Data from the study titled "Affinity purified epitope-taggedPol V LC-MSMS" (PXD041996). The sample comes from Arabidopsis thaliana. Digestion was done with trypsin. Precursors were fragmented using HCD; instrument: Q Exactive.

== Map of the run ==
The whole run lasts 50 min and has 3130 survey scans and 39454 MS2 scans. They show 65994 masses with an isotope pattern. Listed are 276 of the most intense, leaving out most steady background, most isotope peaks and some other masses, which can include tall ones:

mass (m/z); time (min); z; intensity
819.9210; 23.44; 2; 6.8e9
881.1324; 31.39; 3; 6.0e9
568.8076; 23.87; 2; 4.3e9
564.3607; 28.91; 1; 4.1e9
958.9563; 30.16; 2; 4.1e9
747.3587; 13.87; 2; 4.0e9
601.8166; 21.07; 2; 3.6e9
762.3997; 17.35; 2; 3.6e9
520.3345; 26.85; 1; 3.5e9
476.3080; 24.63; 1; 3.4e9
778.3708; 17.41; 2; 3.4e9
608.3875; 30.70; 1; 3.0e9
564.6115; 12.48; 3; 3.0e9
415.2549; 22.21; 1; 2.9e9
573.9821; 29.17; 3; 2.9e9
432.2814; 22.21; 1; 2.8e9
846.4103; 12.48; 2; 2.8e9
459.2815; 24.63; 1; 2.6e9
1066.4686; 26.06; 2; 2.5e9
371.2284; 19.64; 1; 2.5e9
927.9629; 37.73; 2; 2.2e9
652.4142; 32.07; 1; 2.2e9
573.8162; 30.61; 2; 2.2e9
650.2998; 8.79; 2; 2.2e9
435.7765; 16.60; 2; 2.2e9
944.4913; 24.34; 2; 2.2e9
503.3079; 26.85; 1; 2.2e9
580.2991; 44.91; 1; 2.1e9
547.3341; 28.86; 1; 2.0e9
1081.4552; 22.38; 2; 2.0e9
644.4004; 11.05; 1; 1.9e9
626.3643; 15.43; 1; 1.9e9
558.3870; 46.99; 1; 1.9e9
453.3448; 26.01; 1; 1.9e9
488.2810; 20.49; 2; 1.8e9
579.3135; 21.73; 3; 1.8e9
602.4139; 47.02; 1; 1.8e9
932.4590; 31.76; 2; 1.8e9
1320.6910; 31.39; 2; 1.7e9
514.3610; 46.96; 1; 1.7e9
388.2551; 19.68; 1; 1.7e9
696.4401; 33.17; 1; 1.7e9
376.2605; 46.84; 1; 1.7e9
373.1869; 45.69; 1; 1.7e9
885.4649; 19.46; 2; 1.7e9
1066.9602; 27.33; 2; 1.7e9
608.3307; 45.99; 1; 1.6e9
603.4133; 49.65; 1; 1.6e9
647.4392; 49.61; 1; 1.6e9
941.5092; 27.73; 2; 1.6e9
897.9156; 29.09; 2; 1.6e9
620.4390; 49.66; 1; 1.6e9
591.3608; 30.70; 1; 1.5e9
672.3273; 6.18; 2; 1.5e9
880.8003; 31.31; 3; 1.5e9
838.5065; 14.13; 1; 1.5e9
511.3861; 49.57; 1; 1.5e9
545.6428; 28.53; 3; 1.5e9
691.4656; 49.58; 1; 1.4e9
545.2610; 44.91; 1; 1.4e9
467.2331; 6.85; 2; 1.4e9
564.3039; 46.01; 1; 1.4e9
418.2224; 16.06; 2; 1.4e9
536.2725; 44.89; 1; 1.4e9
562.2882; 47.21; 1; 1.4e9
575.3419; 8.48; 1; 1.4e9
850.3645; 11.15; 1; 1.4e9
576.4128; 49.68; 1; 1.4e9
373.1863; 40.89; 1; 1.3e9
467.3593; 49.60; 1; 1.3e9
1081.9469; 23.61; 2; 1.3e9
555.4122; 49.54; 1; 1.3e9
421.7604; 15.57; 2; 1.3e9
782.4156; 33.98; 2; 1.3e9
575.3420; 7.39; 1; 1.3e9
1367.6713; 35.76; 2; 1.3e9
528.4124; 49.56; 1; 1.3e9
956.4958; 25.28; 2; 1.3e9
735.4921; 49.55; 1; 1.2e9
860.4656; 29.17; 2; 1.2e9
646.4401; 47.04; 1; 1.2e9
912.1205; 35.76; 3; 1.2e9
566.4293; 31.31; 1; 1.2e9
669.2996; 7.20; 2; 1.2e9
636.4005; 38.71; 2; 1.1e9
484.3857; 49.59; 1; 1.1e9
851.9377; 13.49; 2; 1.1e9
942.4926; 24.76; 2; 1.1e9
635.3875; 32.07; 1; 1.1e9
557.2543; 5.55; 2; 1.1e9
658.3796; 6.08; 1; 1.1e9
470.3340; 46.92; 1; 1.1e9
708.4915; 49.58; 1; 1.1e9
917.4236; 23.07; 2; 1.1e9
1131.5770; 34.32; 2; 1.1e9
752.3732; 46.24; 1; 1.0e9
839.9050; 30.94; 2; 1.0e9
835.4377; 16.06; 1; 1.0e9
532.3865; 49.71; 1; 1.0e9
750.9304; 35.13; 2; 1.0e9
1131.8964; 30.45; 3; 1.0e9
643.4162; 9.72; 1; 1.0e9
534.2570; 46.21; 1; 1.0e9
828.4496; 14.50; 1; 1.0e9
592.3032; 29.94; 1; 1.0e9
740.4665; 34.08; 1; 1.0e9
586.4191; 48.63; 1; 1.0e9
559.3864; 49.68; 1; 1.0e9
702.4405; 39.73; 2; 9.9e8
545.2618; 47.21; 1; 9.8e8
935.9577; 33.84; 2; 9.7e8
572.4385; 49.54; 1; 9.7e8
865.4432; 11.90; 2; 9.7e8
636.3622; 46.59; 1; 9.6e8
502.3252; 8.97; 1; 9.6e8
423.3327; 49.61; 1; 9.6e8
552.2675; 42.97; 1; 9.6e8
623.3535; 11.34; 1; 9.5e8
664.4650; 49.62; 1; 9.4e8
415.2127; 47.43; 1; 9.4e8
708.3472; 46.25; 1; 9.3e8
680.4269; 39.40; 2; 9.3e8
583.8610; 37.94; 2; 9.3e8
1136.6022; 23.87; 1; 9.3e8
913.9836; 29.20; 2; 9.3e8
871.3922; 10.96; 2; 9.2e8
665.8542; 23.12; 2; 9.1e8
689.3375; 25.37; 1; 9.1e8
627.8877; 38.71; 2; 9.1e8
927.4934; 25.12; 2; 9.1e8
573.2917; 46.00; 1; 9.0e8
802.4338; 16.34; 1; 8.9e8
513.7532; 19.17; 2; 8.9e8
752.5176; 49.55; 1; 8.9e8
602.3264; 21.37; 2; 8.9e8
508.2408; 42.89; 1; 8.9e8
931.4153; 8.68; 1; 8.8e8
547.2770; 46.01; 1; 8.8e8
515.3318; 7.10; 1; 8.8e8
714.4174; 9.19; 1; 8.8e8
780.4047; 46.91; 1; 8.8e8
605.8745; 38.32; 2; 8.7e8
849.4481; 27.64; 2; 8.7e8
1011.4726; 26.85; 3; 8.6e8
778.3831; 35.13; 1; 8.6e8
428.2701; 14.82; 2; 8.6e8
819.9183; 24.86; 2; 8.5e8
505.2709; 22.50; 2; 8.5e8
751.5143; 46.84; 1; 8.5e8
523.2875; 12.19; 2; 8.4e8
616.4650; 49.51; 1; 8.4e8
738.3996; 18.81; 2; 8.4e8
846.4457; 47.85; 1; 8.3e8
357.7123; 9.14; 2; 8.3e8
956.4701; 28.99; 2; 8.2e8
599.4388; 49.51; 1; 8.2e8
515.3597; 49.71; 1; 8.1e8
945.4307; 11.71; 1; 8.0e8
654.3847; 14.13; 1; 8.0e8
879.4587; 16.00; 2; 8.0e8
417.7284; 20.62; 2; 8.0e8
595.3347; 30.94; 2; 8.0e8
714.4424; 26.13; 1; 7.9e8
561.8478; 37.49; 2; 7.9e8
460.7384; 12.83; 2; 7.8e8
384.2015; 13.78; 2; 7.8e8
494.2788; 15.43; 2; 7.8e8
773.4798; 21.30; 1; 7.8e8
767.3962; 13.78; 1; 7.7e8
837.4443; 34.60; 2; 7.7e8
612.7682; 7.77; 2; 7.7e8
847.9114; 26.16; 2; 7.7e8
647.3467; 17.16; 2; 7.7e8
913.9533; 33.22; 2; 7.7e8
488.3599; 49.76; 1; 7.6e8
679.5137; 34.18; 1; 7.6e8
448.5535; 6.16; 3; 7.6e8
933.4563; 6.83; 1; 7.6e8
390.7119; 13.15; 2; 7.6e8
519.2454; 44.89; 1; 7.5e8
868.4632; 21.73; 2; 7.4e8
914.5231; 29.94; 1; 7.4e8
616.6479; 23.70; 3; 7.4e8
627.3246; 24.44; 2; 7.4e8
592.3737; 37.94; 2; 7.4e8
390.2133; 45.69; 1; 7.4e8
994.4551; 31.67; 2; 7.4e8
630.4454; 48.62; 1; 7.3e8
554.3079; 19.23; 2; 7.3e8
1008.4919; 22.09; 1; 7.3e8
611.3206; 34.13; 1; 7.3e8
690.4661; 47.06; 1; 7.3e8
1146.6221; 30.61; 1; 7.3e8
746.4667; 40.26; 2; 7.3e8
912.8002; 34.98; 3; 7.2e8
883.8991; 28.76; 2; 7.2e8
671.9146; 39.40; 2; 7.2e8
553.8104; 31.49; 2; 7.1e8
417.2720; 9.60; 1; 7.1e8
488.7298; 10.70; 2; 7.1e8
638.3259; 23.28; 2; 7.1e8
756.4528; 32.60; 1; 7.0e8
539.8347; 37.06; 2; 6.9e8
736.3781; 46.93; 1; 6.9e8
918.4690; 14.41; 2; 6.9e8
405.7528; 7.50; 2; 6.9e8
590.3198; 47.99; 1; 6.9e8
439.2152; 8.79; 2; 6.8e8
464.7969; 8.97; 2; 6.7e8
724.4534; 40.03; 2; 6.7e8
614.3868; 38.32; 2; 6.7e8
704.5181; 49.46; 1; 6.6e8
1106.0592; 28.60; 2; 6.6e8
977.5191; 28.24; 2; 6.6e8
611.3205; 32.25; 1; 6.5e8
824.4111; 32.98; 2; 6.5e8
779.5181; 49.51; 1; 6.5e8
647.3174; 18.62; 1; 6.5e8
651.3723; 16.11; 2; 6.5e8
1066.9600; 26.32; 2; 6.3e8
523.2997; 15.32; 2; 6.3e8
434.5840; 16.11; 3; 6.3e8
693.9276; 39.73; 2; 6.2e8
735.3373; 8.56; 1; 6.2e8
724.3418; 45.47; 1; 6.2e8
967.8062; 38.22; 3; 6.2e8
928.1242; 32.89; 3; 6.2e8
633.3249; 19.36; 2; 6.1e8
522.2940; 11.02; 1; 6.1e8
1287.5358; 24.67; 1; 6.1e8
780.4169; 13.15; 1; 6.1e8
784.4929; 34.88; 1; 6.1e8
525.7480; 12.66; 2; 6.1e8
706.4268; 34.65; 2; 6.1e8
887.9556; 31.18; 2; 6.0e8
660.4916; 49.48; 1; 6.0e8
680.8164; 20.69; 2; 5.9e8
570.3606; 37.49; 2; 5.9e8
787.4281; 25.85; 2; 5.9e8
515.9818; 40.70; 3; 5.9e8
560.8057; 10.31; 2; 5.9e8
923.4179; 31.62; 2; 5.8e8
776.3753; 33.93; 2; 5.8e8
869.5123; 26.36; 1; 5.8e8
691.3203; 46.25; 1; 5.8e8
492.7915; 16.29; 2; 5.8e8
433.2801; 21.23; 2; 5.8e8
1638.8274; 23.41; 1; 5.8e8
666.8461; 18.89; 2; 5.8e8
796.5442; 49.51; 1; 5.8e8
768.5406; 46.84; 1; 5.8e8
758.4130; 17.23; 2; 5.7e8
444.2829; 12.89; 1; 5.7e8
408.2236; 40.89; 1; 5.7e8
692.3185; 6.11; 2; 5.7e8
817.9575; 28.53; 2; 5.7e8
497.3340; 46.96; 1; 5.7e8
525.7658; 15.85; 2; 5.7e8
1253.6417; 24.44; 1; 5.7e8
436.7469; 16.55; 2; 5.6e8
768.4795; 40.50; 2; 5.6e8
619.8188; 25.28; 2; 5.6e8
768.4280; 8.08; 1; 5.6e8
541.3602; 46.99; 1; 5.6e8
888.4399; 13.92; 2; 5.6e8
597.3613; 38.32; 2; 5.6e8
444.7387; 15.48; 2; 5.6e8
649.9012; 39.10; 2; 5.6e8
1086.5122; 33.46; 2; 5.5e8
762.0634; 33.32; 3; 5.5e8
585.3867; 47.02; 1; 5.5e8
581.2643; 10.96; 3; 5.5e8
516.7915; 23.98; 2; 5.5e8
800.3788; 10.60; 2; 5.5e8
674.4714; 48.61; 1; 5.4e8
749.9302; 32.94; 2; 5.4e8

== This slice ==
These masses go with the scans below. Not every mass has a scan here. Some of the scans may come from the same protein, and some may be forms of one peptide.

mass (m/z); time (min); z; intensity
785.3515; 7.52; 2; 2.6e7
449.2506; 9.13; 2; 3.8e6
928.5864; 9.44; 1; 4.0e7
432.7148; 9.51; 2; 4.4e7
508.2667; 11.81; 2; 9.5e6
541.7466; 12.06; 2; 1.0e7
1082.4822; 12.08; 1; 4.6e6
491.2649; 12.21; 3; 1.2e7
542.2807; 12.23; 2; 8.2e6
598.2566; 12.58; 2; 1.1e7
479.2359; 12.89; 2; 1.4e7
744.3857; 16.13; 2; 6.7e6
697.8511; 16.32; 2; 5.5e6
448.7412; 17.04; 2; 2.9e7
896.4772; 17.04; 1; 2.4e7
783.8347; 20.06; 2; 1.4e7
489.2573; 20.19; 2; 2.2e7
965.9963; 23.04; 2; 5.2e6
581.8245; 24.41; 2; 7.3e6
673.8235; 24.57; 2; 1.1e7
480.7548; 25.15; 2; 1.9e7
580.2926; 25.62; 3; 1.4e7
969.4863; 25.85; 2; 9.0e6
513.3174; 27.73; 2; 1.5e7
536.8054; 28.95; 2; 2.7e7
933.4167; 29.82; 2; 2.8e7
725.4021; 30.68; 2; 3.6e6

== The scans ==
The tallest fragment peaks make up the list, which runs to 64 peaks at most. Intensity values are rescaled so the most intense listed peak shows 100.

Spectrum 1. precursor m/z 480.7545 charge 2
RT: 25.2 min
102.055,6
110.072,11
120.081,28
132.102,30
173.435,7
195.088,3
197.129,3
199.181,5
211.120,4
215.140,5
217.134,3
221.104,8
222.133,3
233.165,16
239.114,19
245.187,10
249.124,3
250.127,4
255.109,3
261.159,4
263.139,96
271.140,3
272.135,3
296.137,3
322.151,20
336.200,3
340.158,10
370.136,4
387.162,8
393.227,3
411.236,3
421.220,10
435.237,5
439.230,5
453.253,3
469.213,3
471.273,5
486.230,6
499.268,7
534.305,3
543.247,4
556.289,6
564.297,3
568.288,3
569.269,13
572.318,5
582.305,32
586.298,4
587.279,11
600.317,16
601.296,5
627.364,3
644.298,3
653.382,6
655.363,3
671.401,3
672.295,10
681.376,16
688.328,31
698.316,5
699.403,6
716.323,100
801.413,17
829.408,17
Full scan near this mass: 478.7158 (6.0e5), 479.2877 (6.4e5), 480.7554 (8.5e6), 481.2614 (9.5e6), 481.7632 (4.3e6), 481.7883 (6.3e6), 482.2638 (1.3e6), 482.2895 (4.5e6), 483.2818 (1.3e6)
Ion assignments:
132.102,y1+ +I
245.187,y2+ +L
272.135,b2+ +DR
387.162,b3+ +D
486.230,b4+ +V
587.279,b5+ +T
716.323,b6+ +E
829.408,b7+ +L
255.109,b2-NH3+
370.136,b3-NH3+
569.269,b5-H2O+
698.316,b6-H2O+
688.328,a6+
801.413,a7+
102.055,immonium E
Peptide candidates:
1. DRDVTELI | 99%
Protein: Large ribosomal subunit protein P2v (RPP2E, Q9LUK2)

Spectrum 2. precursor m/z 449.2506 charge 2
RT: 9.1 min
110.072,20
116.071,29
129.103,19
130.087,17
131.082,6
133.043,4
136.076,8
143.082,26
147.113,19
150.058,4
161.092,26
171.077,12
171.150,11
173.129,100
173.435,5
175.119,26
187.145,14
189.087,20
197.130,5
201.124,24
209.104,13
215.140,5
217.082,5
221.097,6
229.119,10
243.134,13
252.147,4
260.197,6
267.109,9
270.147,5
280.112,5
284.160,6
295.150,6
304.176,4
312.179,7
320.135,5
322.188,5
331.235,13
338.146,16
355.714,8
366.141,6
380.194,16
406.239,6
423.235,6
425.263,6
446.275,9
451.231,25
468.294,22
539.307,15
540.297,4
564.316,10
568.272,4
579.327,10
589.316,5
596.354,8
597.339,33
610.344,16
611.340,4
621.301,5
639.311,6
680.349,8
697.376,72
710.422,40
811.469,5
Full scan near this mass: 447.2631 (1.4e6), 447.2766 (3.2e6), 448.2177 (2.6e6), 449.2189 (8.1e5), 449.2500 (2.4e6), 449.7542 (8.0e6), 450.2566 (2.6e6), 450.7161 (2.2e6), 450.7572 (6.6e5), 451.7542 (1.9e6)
Ion assignments:
175.119,y1+ +R
312.179,y2+ +H
425.263,y3+ +L
539.307,y4+ +N
610.344,y5+ +A
697.376,y6+ +S
201.124,b2+ +SL
295.150,y2-NH3+
680.349,y6-NH3+
270.147,b3-H2O+
173.129,a2+
110.072,immonium H
Peptide candidates:
1. SLSANLHR | 99%
Protein: 26S rRNA (cytosine-C(5))-methyltransferase NOP2B (NOP2B, Q8VYM6)
Probably co-isolated: STLEHALK (2+, m/z 449.75): y1+ 147.113, b2+ 189.087, y2+ 260.197, y3+ 331.235, y4+ 468.294, b5+ 568.272, y5+ 597.339, b6+ 639.311, y6+ 710.422, y7+ 811.469

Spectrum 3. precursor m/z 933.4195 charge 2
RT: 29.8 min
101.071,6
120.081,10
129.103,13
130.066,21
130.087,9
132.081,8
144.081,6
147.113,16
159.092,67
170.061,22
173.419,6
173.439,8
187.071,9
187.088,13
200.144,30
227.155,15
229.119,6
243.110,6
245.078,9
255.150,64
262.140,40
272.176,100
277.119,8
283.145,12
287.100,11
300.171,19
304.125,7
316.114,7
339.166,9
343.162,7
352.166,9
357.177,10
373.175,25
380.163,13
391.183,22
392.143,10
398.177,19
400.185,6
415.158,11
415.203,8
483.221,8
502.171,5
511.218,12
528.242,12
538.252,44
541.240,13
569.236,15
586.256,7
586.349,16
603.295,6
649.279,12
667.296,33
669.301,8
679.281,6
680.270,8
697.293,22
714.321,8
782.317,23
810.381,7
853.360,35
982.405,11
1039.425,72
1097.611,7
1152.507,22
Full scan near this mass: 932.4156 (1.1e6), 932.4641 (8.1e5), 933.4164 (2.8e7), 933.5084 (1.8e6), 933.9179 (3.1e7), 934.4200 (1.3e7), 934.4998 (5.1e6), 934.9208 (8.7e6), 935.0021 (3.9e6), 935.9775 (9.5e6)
Ion assignments:
147.113,y1+ +K
262.140,y2+ +D
391.183,y3+ +E
538.252,y4+ +F
667.296,y5+ +E
782.317,y6+ +D
853.360,y7+ +A
982.405,y8+ +E
1039.425,y9+ +G
1152.507,y10+ +L
300.171,b2+ +WL
415.203,b3+ +D
714.321,b6+ +GNQ
129.103,y1-H2O+
130.087,y1-NH3+
373.175,y3-H2O+
649.279,y5-H2O+
569.236,b5-NH3+
697.293,b6-NH3+
810.381,b7-NH3+
272.176,a2+
187.071,int(GE)
229.119,int(LD)
243.110,int(NQ)
245.078,int(DE)
277.119,int(EF)
287.100,int(DGN)
316.114,int(EAD)
392.143,int(DEF)
400.185,int(LDGN)
415.158,int(DGNQ)
101.071,immonium Q
120.081,immonium F
159.092,immonium W
Peptide candidates:
1. WLDGNQLGEADEFEDK | 99%
Protein: Heat shock 70 kDa protein 2 (HSP70-2, P22954)

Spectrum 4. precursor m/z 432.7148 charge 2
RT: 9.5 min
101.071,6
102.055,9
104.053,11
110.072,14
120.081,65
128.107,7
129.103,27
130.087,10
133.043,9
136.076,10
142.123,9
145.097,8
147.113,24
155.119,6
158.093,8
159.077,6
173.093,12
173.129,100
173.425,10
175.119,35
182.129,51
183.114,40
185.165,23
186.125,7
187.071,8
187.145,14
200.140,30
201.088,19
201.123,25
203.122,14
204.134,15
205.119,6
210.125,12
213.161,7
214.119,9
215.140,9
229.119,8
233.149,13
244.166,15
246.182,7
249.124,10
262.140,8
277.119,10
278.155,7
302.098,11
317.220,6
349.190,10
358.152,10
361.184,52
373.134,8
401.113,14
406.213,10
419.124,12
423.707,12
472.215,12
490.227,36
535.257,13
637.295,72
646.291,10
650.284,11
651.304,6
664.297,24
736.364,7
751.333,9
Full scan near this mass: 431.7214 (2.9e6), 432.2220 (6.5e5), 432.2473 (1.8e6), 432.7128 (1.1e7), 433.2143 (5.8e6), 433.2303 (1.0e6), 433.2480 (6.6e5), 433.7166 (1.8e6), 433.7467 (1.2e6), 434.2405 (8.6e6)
Ion assignments:
175.119,y1+ +R
361.184,y3+ +GE
490.227,y4+ +E
637.295,y5+ +F
736.364,y6+ +V
158.093,y1-NH3+
472.215,y4-H2O+
210.125,b2-H2O+
101.071,a1+
200.140,a2+
423.707,precursor-H2O++
102.055,immonium E
120.081,immonium F
Peptide candidates:
1. QVFEGER | 99%
Protein: Heat shock 70 kDa protein 2 (HSP70-2, P22954) (or a close relative)

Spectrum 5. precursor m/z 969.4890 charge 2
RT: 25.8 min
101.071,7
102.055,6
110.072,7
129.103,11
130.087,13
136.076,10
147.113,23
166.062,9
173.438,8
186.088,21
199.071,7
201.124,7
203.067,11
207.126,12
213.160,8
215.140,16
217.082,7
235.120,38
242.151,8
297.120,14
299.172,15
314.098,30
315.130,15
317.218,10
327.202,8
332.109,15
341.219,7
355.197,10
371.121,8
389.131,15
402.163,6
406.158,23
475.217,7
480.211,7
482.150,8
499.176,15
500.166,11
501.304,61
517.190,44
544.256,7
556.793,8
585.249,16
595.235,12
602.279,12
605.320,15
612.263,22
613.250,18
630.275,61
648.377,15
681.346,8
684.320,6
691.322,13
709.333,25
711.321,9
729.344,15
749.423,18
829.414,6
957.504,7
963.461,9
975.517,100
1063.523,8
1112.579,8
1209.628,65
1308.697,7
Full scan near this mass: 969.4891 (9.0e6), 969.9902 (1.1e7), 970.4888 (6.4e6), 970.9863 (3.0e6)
Ion assignments:
147.113,y1+ +K
317.218,y3+ +GI
501.304,y5+ +PS
648.377,y6+ +F
749.423,y7+ +T
975.517,y9+ +PE
1112.579,y10+ +H
556.793,y10++
1209.628,y11+ +P
605.320,y11++
1308.697,y12+ +V
203.067,b2+ +DS
332.109,b3+ +E
389.131,b4+ +G
517.190,b5+ +Q
630.275,b6+ +L
729.344,b7+ +V
963.461,b9+ +PH
129.103,y1-H2O+
130.087,y1-NH3+
957.504,y9-H2O+
314.098,b3-H2O+
371.121,b4-H2O+
499.176,b5-H2O+
500.166,b5-NH3+
612.263,b6-H2O+
613.250,b6-NH3+
602.279,a6+
186.088,int(GQ)
199.071,int(SE-H2O)
207.126,int(PH-CO)
213.160,int(LV)
217.082,int(SE)
235.120,int(PH)
242.151,int(QL)
297.120,int(EGQ-H2O)
299.172,int(GQL)
315.130,int(EGQ)
341.219,int(QLV)
355.197,int(PSGI)
402.163,int(SEGQ)
475.217,int(PETF)
709.333,int(PHPETF)
101.071,immonium Q
102.055,immonium E
110.072,immonium H
Peptide candidates:
1. DSEGQLVPHPETFPSGIK | 99%
Protein: Alpha-galactosidase 3 (AGAL3, Q8VXZ7)

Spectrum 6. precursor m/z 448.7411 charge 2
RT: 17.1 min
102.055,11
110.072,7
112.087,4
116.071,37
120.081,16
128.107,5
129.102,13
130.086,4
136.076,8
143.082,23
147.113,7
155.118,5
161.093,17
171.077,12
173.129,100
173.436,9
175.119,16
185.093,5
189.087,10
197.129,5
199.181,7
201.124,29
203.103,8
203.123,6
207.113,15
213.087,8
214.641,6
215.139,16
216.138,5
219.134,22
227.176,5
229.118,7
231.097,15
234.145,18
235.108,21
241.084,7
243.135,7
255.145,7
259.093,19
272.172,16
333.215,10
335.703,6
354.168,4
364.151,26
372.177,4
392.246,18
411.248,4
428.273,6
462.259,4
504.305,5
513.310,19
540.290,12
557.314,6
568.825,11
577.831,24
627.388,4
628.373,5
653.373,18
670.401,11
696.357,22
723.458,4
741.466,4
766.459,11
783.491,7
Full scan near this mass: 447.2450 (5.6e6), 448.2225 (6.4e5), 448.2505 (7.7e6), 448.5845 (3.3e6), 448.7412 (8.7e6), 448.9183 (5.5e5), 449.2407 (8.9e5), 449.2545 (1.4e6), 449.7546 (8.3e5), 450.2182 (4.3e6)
Ion assignments:
147.113,y1+ +K
234.145,y2+ +S
333.215,y3+ +V
462.259,y4+ +E
696.357,y6+ +SF
201.124,b2+ +SI
129.102,y1-H2O+
130.086,y1-NH3+
216.138,y2-H2O+
173.129,a2+
364.151,int(SFE)
102.055,immonium E
120.081,immonium F
Peptide candidates:
1. SISFEVSK | 98%
Protein: Probable transcription factor At1g61730 (At1g61730, Q9SYA9) (or a close relative)

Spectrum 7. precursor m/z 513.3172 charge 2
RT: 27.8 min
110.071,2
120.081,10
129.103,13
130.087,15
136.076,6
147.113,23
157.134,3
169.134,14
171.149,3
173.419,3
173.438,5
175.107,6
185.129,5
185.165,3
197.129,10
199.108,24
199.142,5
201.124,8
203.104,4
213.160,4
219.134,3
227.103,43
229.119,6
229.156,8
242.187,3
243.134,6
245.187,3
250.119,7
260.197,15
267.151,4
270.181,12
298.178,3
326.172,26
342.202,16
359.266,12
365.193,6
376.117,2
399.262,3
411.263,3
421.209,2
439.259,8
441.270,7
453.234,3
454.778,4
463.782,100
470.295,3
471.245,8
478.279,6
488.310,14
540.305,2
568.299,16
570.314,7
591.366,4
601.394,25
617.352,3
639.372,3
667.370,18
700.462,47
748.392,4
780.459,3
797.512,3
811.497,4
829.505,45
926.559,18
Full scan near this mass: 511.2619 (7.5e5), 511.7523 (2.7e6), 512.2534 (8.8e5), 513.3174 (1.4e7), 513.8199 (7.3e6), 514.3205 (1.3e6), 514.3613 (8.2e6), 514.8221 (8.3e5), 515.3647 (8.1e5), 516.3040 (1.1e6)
Ion assignments:
147.113,y1+ +K
260.197,y2+ +L
359.266,y3+ +V
488.310,y4+ +E
601.394,y5+ +I
700.462,y6+ +V
829.505,y7+ +E
926.559,y8+ +P
463.782,y8++
197.129,b2+ +VP
326.172,b3+ +E
667.370,b6+ +VIE
129.103,y1-H2O+
130.087,y1-NH3+
242.187,y2-H2O+
470.295,y4-H2O+
811.497,y7-H2O+
454.778,y8-H2O++
169.134,a2+
298.178,a3+
639.372,a6+
185.165,int(VI-CO)
199.108,int(PE-CO)
201.124,int(EV-CO)
213.160,int(VI)
227.103,int(PE)
229.119,int(EV)
243.134,int(IE)
342.202,int(EVI)
439.259,int(PEVI)
441.270,int(VIEV)
471.245,int(EVIE)
568.299,int(PEVIE)
Peptide candidates:
1. VPEVIEVLK | 99%
Protein: Pentatricopeptide repeat-containing protein At5g09450, mitochondrial (At5g09450, Q94B59)

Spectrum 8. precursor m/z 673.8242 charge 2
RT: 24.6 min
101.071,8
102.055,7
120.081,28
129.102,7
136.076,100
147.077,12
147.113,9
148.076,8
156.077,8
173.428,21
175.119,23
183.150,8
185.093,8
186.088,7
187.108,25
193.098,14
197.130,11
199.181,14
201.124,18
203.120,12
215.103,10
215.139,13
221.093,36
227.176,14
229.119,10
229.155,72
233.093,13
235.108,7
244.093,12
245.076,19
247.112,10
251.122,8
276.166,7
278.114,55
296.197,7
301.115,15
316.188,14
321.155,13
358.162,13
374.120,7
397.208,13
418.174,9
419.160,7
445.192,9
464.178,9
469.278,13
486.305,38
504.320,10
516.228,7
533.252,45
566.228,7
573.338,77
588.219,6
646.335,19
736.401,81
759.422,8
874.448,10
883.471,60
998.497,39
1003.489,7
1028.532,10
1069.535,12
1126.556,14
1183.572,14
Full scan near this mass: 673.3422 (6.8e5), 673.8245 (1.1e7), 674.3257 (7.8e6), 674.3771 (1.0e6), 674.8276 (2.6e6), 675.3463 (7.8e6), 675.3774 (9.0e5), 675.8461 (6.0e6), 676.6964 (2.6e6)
Ion assignments:
175.119,y1+ +R
276.166,y2+ +T
486.305,y4+ +PI
573.338,y5+ +S
736.401,y6+ +Y
883.471,y7+ +F
998.497,y8+ +D
1069.535,y9+ +A
1126.556,y10+ +G
1183.572,y11+ +G
221.093,b2+ +YG
278.114,b3+ +G
464.178,b5+ +AD
469.278,y4-NH3+
193.098,a2+
185.093,int(SP)
186.088,int(GGA)
197.130,int(IT-H2O)
215.139,int(IT)
244.093,int(GAD)
301.115,int(GGAD)
120.081,immonium F
136.076,immonium Y
Peptide candidates:
1. YGGADFYSPITR | 99%
Protein: Heat shock 70 kDa protein 2 (HSP70-2, P22954)

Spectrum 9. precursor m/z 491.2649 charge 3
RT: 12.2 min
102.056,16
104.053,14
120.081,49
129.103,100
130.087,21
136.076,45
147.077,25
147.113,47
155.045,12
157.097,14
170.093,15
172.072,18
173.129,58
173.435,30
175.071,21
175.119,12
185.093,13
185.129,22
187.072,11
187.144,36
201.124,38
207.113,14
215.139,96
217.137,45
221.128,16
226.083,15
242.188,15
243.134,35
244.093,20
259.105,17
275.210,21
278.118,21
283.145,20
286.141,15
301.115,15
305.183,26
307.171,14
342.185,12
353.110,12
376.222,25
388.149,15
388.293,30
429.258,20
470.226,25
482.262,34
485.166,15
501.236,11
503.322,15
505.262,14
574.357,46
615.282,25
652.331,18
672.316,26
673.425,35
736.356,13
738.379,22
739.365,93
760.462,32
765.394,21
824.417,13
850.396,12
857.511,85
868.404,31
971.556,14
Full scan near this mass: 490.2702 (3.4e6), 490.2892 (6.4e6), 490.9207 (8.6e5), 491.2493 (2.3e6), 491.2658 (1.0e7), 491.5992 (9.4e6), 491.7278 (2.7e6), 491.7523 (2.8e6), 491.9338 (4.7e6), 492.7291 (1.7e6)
Ion assignments:
147.113,y1+ +K
275.210,y2+ +K
388.293,y3+ +L
503.322,y4+ +D
574.357,y5+ +A
673.425,y6+ +V
760.462,y7+ +S
857.511,y8+ +P
429.258,y8++
971.556,y9+ +N
201.124,b2+ +LS
501.236,b5+ +GNE
615.282,b6+ +N
129.103,y1-H2O+
130.087,y1-NH3+
173.129,a2+
259.105,int(SGN)
286.141,int(VAD)
301.115,int(GNE)
388.149,int(SGNE)
470.226,int(PSVAD)
102.056,immonium E
Peptide candidates:
1. LSGNENPSVADLKK | 99%
Protein: Large ribosomal subunit protein P2v (RPP2E, Q9LUK2)

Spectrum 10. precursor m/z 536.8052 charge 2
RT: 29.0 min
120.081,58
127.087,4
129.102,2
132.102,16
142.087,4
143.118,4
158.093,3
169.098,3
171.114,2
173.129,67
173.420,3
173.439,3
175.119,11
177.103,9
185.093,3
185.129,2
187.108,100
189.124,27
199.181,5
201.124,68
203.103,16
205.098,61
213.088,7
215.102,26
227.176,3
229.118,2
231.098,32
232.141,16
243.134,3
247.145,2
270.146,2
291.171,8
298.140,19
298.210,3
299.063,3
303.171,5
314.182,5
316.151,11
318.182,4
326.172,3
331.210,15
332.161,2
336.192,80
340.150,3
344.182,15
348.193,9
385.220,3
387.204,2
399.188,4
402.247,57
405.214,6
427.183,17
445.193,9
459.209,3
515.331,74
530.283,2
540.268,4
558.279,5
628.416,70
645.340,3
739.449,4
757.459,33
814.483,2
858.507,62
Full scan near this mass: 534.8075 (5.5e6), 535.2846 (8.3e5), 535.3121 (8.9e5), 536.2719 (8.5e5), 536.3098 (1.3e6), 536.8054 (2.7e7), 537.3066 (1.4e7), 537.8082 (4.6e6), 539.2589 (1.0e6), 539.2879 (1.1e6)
Ion assignments:
175.119,y1+ +R
232.141,y2+ +G
331.210,y3+ +V
402.247,y4+ +A
515.331,y5+ +I
628.416,y6+ +L
757.459,y7+ +E
858.507,y8+ +T
215.102,b2+ +DV
316.151,b3+ +T
445.193,b4+ +E
558.279,b5+ +L
158.093,y1-NH3+
314.182,y3-NH3+
385.220,y4-NH3+
739.449,y7-H2O+
298.140,b3-H2O+
427.183,b4-H2O+
540.268,b5-H2O+
187.108,a2+
530.283,a5+
143.118,int(AV-CO)
171.114,int(AV)
173.129,int(VT-CO)
185.129,int(IA)
199.181,int(LI-CO)
201.124,int(VT)
203.103,int(TE-CO)
213.088,int(TE-H2O)
227.176,int(LI)
231.098,int(TE)
243.134,int(EL)
326.172,int(TEL-H2O)
344.182,int(TEL)
Peptide candidates:
1. DVTELIAVGR | 99%
Protein: Large ribosomal subunit protein P2v (RPP2E, Q9LUK2)

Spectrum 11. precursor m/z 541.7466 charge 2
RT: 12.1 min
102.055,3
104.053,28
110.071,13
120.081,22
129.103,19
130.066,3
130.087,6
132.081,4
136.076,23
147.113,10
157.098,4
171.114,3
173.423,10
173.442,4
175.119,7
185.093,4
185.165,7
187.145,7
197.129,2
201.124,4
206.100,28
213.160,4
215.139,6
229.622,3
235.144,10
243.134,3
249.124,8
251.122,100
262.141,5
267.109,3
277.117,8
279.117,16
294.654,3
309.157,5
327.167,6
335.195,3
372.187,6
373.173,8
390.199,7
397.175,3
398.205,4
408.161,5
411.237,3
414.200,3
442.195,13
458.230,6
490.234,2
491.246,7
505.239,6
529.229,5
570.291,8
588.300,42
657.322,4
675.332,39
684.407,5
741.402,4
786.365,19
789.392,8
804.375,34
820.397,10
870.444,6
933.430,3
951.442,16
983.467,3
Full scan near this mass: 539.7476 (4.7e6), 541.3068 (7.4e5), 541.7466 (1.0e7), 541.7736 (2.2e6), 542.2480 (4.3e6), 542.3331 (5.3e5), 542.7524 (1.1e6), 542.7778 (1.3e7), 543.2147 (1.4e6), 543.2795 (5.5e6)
Ion assignments:
147.113,y1+ +K
262.141,y2+ +D
390.199,y3+ +Q
491.246,y4+ +T
588.300,y5+ +P
294.654,y5++
675.332,y6+ +S
804.375,y7+ +E
951.442,y8+ +F
279.117,b2+ +MF
408.161,b3+ +E
129.103,y1-H2O+
130.087,y1-NH3+
372.187,y3-H2O+
373.173,y3-NH3+
570.291,y5-H2O+
657.322,y6-H2O+
786.365,y7-H2O+
933.430,y8-H2O+
251.122,a2+
157.098,int(SP-CO)
185.093,int(SP)
249.124,int(FE-CO)
277.117,int(FE)
309.157,int(PTQ-H2O)
327.167,int(PTQ)
414.200,int(SPTQ)
442.195,int(PTQD)
102.055,immonium E
104.053,immonium M
120.081,immonium F
Peptide candidates:
1. MFESPTQDK | 99%
Protein: Proliferating cellular nuclear antigen 1 (PCNA, Q9M7Q7) (or a close relative)

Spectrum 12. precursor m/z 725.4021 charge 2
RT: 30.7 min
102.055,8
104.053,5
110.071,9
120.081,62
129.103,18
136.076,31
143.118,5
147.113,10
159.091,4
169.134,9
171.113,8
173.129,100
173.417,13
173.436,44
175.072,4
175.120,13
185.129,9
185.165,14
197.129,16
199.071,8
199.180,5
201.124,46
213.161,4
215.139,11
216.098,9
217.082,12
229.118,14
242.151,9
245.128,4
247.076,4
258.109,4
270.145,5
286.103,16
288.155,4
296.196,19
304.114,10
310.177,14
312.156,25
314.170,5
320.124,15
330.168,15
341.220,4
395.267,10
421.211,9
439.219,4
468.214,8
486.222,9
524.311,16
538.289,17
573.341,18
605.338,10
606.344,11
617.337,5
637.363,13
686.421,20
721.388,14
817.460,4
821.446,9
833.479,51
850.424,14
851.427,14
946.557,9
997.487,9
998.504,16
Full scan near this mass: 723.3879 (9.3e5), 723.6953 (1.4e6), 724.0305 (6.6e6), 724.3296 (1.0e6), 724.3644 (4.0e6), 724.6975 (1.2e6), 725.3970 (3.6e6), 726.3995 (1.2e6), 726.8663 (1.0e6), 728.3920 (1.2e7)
Ion assignments:
147.113,y1+ +K
310.177,y2+ +Y
439.219,y3+ +E
538.289,y4+ +V
637.363,y5+ +V
833.479,y7+ +PV
946.557,y8+ +L
201.124,b2+ +SL
288.155,b3+ +S
129.103,y1-H2O+
421.211,y3-H2O+
270.145,b3-H2O+
486.222,b5-H2O+
173.129,a2+
286.103,int(SSE-H2O)
296.196,int(PVV)
304.114,int(SSE)
312.156,int(SEL-H2O)
330.168,int(SEL)
395.267,int(PVVV)
524.311,int(PVVVE)
102.055,immonium E
136.076,immonium Y
Peptide candidates:
1. SLSSELPVVVEYK | 90%
Protein: Proliferating cellular nuclear antigen 1 (PCNA, Q9M7Q7) (or a close relative)

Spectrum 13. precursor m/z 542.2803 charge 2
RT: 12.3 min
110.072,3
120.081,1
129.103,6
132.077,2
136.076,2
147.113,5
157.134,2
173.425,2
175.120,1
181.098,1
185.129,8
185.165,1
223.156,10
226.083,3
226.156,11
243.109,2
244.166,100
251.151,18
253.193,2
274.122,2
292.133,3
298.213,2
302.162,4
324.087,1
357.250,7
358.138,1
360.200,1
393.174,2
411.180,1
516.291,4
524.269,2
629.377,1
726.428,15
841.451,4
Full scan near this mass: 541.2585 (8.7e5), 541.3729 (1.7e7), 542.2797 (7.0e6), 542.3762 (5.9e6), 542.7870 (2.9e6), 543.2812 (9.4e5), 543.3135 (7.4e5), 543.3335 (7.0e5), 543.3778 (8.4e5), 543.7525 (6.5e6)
Ion assignments:
175.120,y1+ +R
360.200,y3+ +QG
516.291,y5+ +GV
629.377,y6+ +L
726.428,y7+ +P
841.451,y8+ +D
243.109,b2+ +NQ
358.138,b3+ +D
226.083,b2-NH3+
Peptide candidates:
1. NQDPLGVQGR | 90%
Protein: Alpha-galactosidase 3 (AGAL3, Q8VXZ7)

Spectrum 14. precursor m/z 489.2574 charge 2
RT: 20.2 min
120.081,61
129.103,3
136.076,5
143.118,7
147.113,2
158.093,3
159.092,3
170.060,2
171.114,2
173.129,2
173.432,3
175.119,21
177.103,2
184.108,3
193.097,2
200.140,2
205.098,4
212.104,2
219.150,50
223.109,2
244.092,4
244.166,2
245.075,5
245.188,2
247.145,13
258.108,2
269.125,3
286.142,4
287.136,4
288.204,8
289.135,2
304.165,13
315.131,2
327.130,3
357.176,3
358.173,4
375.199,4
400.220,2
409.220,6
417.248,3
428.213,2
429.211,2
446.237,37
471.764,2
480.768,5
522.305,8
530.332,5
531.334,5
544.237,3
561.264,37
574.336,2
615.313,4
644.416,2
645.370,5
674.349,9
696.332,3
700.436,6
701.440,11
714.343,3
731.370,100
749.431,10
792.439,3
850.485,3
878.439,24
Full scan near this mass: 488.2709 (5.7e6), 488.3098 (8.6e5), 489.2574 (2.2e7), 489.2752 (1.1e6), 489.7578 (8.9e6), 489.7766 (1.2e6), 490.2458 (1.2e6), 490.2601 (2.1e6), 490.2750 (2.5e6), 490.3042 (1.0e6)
Ion assignments:
175.119,y1+ +R
375.199,y3+ +AE
446.237,y4+ +A
561.264,y5+ +D
731.370,y7+ +GI
878.439,y8+ +F
247.145,b2+ +VF
304.165,b3+ +G
417.248,b4+ +I
674.349,b7+ +DAA
158.093,y1-NH3+
287.136,y2-NH3+
358.173,y3-NH3+
429.211,y4-NH3+
544.237,y5-NH3+
714.343,y7-NH3+
219.150,a2+
143.118,int(GI-CO)
171.114,int(GI)
177.103,int(FG-CO)
205.098,int(FG)
258.108,int(DAA)
286.142,int(GID)
357.176,int(GIDA)
120.081,immonium F
Peptide candidates:
1. VFGIDAAER | 99%
Protein: Pentatricopeptide repeat-containing protein At5g09450, mitochondrial (At5g09450, Q94B59)

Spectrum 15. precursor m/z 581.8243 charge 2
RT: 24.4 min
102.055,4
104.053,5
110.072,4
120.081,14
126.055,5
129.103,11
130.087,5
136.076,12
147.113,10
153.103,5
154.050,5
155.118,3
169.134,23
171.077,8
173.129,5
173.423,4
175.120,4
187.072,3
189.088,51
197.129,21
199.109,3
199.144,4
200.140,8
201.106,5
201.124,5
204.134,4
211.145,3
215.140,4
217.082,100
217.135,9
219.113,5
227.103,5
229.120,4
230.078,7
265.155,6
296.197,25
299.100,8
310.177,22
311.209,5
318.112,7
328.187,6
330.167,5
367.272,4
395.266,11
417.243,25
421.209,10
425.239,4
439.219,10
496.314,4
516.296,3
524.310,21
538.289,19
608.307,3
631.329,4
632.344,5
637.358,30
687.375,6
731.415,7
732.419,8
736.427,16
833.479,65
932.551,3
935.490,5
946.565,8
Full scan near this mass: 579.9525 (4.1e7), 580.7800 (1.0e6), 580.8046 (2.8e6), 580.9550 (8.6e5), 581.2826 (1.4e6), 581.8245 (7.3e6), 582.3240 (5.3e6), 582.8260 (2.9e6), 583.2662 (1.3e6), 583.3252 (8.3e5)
Relative to scan 12, this peptide measures about 287.16 Da lighter. Shared peaks include scan 12's y1+, y2+, y3+, y4+, y5+, y7+ and y8+.
Ion assignments:
147.113,y1+ +K
310.177,y2+ +Y
439.219,y3+ +E
538.289,y4+ +V
637.358,y5+ +V
736.427,y6+ +V
833.479,y7+ +P
417.243,y7++
946.565,y8+ +L
217.082,b2+ +SE
330.167,b3+ +L
129.103,y1-H2O+
130.087,y1-NH3+
421.209,y3-H2O+
189.088,a2+
169.134,int(PV-CO)
197.129,int(PV)
199.144,int(VV)
201.124,int(VE-CO)
211.145,int(LP)
229.120,int(VE)
296.197,int(PVV)
328.187,int(VVE)
395.266,int(PVVV)
524.310,int(PVVVE)
687.375,int(PVVVEY)
102.055,immonium E
136.076,immonium Y
Peptide candidates:
1. SELPVVVEYK | 99%
Protein: Proliferating cellular nuclear antigen 1 (PCNA, Q9M7Q7) (or a close relative)

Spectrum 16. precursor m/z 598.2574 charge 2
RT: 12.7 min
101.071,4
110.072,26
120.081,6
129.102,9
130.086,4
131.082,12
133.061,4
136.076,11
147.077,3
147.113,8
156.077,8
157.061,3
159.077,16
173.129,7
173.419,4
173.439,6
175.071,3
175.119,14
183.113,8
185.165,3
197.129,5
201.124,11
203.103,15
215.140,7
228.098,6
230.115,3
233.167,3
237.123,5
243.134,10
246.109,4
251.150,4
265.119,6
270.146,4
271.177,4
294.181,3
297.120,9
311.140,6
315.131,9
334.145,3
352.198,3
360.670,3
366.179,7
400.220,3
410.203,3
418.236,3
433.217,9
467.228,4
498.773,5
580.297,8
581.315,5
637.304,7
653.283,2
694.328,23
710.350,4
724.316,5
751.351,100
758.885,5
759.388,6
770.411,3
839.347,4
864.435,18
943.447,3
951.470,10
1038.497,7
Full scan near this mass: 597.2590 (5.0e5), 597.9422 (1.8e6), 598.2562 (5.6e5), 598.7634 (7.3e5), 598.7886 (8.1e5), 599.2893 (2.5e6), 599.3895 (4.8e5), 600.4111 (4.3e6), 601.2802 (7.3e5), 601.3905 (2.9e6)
Ion assignments:
147.113,y1+ +K
294.181,y2+ +F
653.283,y5+ +DDE
724.316,y6+ +A
839.347,y7+ +D
129.102,y1-H2O+
130.086,y1-NH3+
201.124,a2+
101.071,immonium Q
120.081,immonium F
Peptide candidates:
1. EVQDADDEFK | 70%
Protein: 26S rRNA (cytosine-C(5))-methyltransferase NOP2B (NOP2B, Q8VYM6), if the peptide is right

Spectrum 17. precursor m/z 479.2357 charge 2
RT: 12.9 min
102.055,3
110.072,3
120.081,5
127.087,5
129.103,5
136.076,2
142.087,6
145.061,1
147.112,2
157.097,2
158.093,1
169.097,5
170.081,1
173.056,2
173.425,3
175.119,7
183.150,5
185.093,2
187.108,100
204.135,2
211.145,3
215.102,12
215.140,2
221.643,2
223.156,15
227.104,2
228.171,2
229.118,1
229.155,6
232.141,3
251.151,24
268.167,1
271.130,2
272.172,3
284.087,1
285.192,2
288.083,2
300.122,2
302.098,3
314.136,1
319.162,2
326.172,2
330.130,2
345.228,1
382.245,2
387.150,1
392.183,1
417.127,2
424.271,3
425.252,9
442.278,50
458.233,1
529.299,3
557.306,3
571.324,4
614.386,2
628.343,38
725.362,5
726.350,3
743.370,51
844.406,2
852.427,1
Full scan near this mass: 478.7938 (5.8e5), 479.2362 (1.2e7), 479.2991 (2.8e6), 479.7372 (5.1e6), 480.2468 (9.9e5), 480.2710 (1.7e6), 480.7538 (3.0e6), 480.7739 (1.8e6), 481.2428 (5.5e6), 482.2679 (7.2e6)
Ion assignments:
175.119,y1+ +R
232.141,y2+ +G
345.228,y3+ +L
442.278,y4+ +P
221.643,y4++
571.324,y5+ +E
628.343,y6+ +G
743.370,y7+ +D
215.102,b2+ +DV
330.130,b3+ +D
387.150,b4+ +G
158.093,y1-NH3+
424.271,y4-H2O+
425.252,y4-NH3+
725.362,y7-H2O+
726.350,y7-NH3+
187.108,a2+
145.061,int(DG-CO)
173.056,int(DG)
183.150,int(PL-CO)
211.145,int(PL)
227.104,int(EP)
268.167,int(PLG)
284.087,int(DGE-H2O)
302.098,int(DGE)
102.055,immonium E
Peptide candidates:
1. DVDGEPLGR | 99%
Protein: Heat shock protein 90-1 (HSP90-1, P27323)

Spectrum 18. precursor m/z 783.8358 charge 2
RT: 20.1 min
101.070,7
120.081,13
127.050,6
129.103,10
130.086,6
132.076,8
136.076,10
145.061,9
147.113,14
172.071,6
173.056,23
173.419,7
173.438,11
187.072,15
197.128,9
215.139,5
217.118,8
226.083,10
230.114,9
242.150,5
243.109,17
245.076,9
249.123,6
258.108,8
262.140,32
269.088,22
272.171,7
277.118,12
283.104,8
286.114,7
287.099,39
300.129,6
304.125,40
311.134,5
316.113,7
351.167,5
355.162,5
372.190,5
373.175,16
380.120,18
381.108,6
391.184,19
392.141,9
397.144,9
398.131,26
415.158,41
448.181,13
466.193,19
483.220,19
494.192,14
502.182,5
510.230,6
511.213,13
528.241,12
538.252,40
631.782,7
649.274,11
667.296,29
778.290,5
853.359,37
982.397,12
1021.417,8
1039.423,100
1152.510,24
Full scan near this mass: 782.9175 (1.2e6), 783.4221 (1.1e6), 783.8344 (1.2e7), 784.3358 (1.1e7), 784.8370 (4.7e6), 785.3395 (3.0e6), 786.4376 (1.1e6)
Compared with scan 3, this peptide measures about 299.17 Da lighter. Recurring here: scan 3's y2+, y3+, y4+, y5+, y7+, y8+, y9+ and y10+. Moved by the same mass: that scan's b6+ to 415.158 (b4+ here).
Ion assignments:
147.113,y1+ +K
262.140,y2+ +D
391.184,y3+ +E
538.252,y4+ +F
667.296,y5+ +E
853.359,y7+ +AD
982.397,y8+ +E
1039.423,y9+ +G
1152.510,y10+ +L
173.056,b2+ +DG
287.099,b3+ +N
415.158,b4+ +Q
528.241,b5+ +L
129.103,y1-H2O+
130.086,y1-NH3+
373.175,y3-H2O+
1021.417,y9-H2O+
631.782,y11-H2O++
269.088,b3-H2O+
397.144,b4-H2O+
398.131,b4-NH3+
510.230,b5-H2O+
511.213,b5-NH3+
145.061,a2+
172.071,int(GN)
187.072,int(GE)
242.150,int(QL)
243.109,int(NQ)
245.076,int(DE)
249.123,int(EF-CO)
258.108,int(GEA)
277.118,int(EF)
300.129,int(GNQ)
316.113,int(EAD)
101.070,immonium Q
120.081,immonium F
Peptide candidates:
1. DGNQLGEADEFEDK | 99%
Protein: Heat shock 70 kDa protein 2 (HSP70-2, P22954)

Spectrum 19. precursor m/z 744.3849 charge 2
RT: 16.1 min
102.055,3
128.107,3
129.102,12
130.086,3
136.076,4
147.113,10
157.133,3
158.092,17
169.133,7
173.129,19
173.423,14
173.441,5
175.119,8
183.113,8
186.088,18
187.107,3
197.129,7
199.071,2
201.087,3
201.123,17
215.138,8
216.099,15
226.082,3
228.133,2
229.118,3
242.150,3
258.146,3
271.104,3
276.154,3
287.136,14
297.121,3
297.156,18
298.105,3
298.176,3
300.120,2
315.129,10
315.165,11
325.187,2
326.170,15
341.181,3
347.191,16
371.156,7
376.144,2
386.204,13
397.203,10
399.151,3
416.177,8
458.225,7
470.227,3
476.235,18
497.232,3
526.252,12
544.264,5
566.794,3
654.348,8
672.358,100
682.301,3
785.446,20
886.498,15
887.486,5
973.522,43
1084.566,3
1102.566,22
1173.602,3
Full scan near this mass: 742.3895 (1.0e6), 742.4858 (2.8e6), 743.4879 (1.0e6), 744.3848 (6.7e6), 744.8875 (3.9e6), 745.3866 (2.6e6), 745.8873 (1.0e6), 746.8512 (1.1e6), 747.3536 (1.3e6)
Ion assignments:
147.113,y1+ +K
276.154,y2+ +E
347.191,y3+ +A
476.235,y4+ +E
672.358,y6+ +PV
785.446,y7+ +L
886.498,y8+ +T
973.522,y9+ +S
1102.566,y10+ +E
1173.602,y11+ +A
201.123,b2+ +VT
315.165,b3+ +N
386.204,b4+ +A
129.102,y1-H2O+
130.086,y1-NH3+
258.146,y2-H2O+
458.225,y4-H2O+
654.348,y6-H2O+
1084.566,y10-H2O+
183.113,b2-H2O+
297.156,b3-H2O+
497.232,b5-H2O+
173.129,a2+
158.092,int(NA-CO)
169.133,int(PV-CO)
186.088,int(NA)
197.129,int(PV)
201.087,int(AE)
215.138,int(TL)
216.099,int(TN)
229.118,int(VE)
287.136,int(TNA)
297.121,int(NAE-H2O)
315.129,int(NAE)
326.170,int(PVE)
416.177,int(TNAE)
526.252,int(PVEAE)
102.055,immonium E
Peptide candidates:
1. VTNAESTLPVEAEK | 99%
Protein: Pentatricopeptide repeat-containing protein At5g09450, mitochondrial (At5g09450, Q94B59)

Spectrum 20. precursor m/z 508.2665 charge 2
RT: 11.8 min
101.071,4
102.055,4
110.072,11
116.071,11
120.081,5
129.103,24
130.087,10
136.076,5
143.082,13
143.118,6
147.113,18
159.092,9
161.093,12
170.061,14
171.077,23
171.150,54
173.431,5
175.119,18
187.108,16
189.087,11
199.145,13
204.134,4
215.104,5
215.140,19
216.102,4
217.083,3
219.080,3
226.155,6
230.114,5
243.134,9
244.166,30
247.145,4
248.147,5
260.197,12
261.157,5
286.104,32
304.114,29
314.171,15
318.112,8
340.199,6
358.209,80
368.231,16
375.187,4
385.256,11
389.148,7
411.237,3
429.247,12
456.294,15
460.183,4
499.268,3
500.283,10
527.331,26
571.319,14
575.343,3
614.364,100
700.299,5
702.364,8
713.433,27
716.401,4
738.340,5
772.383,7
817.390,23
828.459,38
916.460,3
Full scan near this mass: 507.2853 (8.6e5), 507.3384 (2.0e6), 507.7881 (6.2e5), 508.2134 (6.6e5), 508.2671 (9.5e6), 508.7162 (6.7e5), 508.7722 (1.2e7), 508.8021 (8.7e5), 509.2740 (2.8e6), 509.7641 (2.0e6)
Ion assignments:
147.113,y1+ +K
204.134,y2+ +G
261.157,y3+ +G
358.209,y4+ +P
429.247,y5+ +A
500.283,y6+ +A
571.319,y7+ +A
702.364,y8+ +M
817.390,y9+ +D
916.460,y10+ +V
199.145,b2+ +VV
314.171,b3+ +D
129.103,y1-H2O+
130.087,y1-NH3+
187.108,y2-NH3+
340.199,y4-H2O+
171.150,a2+
499.268,precursor-H2O++
318.112,int(DMA)
389.148,int(DMAA)
Peptide candidates:
1. VVDMAAAPGGK | 99%
Protein: 26S rRNA (cytosine-C(5))-methyltransferase NOP2B (NOP2B, Q8VYM6)

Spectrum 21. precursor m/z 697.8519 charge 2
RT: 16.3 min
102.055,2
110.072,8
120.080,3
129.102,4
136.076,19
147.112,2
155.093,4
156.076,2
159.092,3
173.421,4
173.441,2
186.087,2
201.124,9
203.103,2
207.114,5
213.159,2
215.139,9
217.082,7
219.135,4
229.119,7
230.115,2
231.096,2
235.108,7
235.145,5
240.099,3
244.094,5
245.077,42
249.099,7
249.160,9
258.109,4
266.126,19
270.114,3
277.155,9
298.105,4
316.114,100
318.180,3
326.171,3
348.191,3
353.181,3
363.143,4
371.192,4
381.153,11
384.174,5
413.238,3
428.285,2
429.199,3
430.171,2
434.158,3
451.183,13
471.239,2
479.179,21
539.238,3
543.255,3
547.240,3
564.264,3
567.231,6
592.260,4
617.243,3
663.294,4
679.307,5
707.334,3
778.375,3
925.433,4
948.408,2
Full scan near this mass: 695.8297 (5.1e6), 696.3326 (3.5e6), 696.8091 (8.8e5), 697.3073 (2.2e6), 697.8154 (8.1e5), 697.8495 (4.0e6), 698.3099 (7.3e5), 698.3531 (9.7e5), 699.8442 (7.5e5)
Ion assignments:
147.112,y1+ +K
318.180,y3+ +NG
707.334,y8+
778.375,y9+ +A
925.433,y10+ +F
258.109,b2+ +QE
371.192,b3+ +L
129.102,y1-H2O+
240.099,b2-H2O+
353.181,b3-H2O+
230.115,a2+
102.055,immonium E
120.080,immonium F
Peptide candidates:
1. QELVFAGGSSTNGK | 90%
Protein: Probable transcription factor At1g61730 (At1g61730, Q9SYA9)

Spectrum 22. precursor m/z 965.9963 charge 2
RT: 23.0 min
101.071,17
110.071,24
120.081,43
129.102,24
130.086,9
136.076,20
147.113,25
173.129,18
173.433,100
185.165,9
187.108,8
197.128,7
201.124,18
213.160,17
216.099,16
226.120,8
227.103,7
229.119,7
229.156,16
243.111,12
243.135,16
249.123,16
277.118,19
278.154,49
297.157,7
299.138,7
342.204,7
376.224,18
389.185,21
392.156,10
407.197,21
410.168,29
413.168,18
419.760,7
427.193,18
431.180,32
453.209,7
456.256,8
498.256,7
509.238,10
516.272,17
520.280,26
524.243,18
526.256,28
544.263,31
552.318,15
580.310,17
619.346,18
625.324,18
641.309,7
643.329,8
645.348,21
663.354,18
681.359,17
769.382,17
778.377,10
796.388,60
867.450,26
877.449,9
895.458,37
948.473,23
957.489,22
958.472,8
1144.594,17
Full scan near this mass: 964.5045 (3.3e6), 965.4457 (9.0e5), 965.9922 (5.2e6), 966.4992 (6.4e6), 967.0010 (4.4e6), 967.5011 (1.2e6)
Ion assignments:
147.113,y1+ +K
278.154,y2+ +M
407.197,y3+ +E
520.280,y4+ +I
619.346,y5+ +V
1144.594,y10+
243.111,b2+ +QN
129.102,y1-H2O+
130.086,y1-NH3+
389.185,y3-H2O+
427.193,b4-H2O+
526.256,b5-H2O+
769.382,b7-H2O+
101.071,a1+
957.489,precursor-NH3++
342.204,int(VIE)
413.168,int(PEDA)
625.324,int(PEDAIV)
Peptide candidates:
1. QNTTVDKPEDAIVIEMK | 99%
Protein: Proliferating cellular nuclear antigen 1 (PCNA, Q9M7Q7)

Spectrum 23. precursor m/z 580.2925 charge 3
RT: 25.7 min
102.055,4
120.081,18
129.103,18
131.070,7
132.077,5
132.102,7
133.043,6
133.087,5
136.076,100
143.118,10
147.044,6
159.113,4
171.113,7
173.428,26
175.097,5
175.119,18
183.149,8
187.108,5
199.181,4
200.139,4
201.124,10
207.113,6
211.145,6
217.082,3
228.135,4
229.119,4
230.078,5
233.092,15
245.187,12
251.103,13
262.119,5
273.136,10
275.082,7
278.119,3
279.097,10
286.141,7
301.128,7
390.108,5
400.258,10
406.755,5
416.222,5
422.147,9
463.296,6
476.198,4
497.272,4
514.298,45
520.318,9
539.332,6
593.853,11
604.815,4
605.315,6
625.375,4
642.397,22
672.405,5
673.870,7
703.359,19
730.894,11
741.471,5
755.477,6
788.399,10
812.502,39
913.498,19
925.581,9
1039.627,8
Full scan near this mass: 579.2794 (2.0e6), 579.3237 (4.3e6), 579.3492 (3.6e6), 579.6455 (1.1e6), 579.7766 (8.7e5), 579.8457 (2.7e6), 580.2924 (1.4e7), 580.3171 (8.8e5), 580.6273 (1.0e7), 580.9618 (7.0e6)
Ion assignments:
175.119,y1+ +R
514.298,y4+ +PIE
642.397,y5+ +K
755.477,y6+ +I
812.502,y7+ +G
406.755,y7++
925.581,y8+ +L
463.296,y8++
1039.627,y9+ +N
520.318,y9++
593.853,y10++ +F
673.870,y11++ +C(cam)
730.894,y12++ +N
788.399,y13++ +D
279.097,b2+ +YD
497.272,y4-NH3+
625.375,y5-NH3+
251.103,a2+
143.118,int(LG-CO)
171.113,int(LG)
183.149,int(PI-CO)
200.139,int(NL-CO)
211.145,int(PI)
228.135,int(NL)
230.078,int(DN)
262.119,int(FN)
275.082,int(NC(cam))
390.108,int(DNC(cam))
422.147,int(NC(cam)F)
102.055,immonium E
120.081,immonium F
133.043,immonium C(cam)
136.076,immonium Y
Peptide candidates:
1. YDNC(cam)FNLGIKPIER | 99%
Protein: Alpha-galactosidase 3 (AGAL3, Q8VXZ7)

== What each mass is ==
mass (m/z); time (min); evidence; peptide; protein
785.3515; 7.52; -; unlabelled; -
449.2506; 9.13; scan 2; SLSANLHR; NOP2B
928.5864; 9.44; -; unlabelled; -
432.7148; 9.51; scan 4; QVFEGER; HSP70-2 (or a close relative)
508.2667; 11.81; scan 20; VVDMAAAPGGK; NOP2B
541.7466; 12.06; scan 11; MFESPTQDK; PCNA (or a close relative)
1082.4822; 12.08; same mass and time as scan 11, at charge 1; MFESPTQDK; PCNA (or a close relative)
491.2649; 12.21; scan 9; LSGNENPSVADLKK; RPP2E
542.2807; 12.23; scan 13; NQDPLGVQGR; AGAL3
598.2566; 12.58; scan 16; EVQDADDEFK (uncertain); NOP2B, if the peptide is right
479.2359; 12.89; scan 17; DVDGEPLGR; HSP90-1
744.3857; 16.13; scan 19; VTNAESTLPVEAEK; At5g09450
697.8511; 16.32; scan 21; QELVFAGGSSTNGK; At1g61730
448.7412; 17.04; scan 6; SISFEVSK; At1g61730 (or a close relative)
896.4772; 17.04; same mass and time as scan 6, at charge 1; SISFEVSK; At1g61730 (or a close relative)
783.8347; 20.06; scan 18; DGNQLGEADEFEDK; HSP70-2
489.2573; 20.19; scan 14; VFGIDAAER; At5g09450
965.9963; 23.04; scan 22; QNTTVDKPEDAIVIEMK; PCNA
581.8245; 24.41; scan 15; SELPVVVEYK; PCNA (or a close relative)
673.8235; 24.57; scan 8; YGGADFYSPITR; HSP70-2
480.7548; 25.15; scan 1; DRDVTELI; RPP2E
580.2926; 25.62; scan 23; YDNC(cam)FNLGIKPIER; AGAL3
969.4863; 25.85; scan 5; DSEGQLVPHPETFPSGIK; AGAL3
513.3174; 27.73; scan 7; VPEVIEVLK; At5g09450
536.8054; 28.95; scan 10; DVTELIAVGR; RPP2E
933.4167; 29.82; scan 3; WLDGNQLGEADEFEDK; HSP70-2
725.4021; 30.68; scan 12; SLSSELPVVVEYK; PCNA (or a close relative)

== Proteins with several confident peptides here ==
- Scans 1, 9 and 10: 3 peptides of Large ribosomal subunit protein P2v (RPP2E, Q9LUK2). These scans cover residues 12-25 and 48-59 of its 114 residues.
- Scans 2 and 20: 2 peptides of 26S rRNA (cytosine-C(5))-methyltransferase NOP2B (NOP2B, Q8VYM6). These scans cover residues 346-356 and 382-389 of its 671 residues. Scan 16 may belong here too.
- Scans 3, 4, 8 and 18: 4 peptides of Heat shock 70 kDa protein 2 (HSP70-2, P22954). These scans cover residues 294-305, 447-453 and 586-601 of its 653 residues. 1 of the peptides could also come from a close relative.
- Scans 5, 13 and 23: 3 peptides of Alpha-galactosidase 3 (AGAL3, Q8VXZ7). These scans cover residues 124-141, 192-205 and 333-342 of its 437 residues.
- Scans 6 and 21: 2 peptides of Probable transcription factor At1g61730 (At1g61730, Q9SYA9). These scans cover residues 196-203 and 275-288 of its 376 residues. 1 of the peptides could also come from a close relative.
- Scans 7, 14 and 19: 3 peptides of Pentatricopeptide repeat-containing protein At5g09450, mitochondrial (At5g09450, Q94B59). These scans cover residues 136-144, 211-219 and 279-292 of its 409 residues.
- Scans 11, 12, 15 and 22: 4 peptides of Proliferating cellular nuclear antigen 1 (PCNA, Q9M7Q7). These scans cover residues 102-110, 184-200 and 228-240 of its 263 residues. 3 of the peptides could also come from a close relative.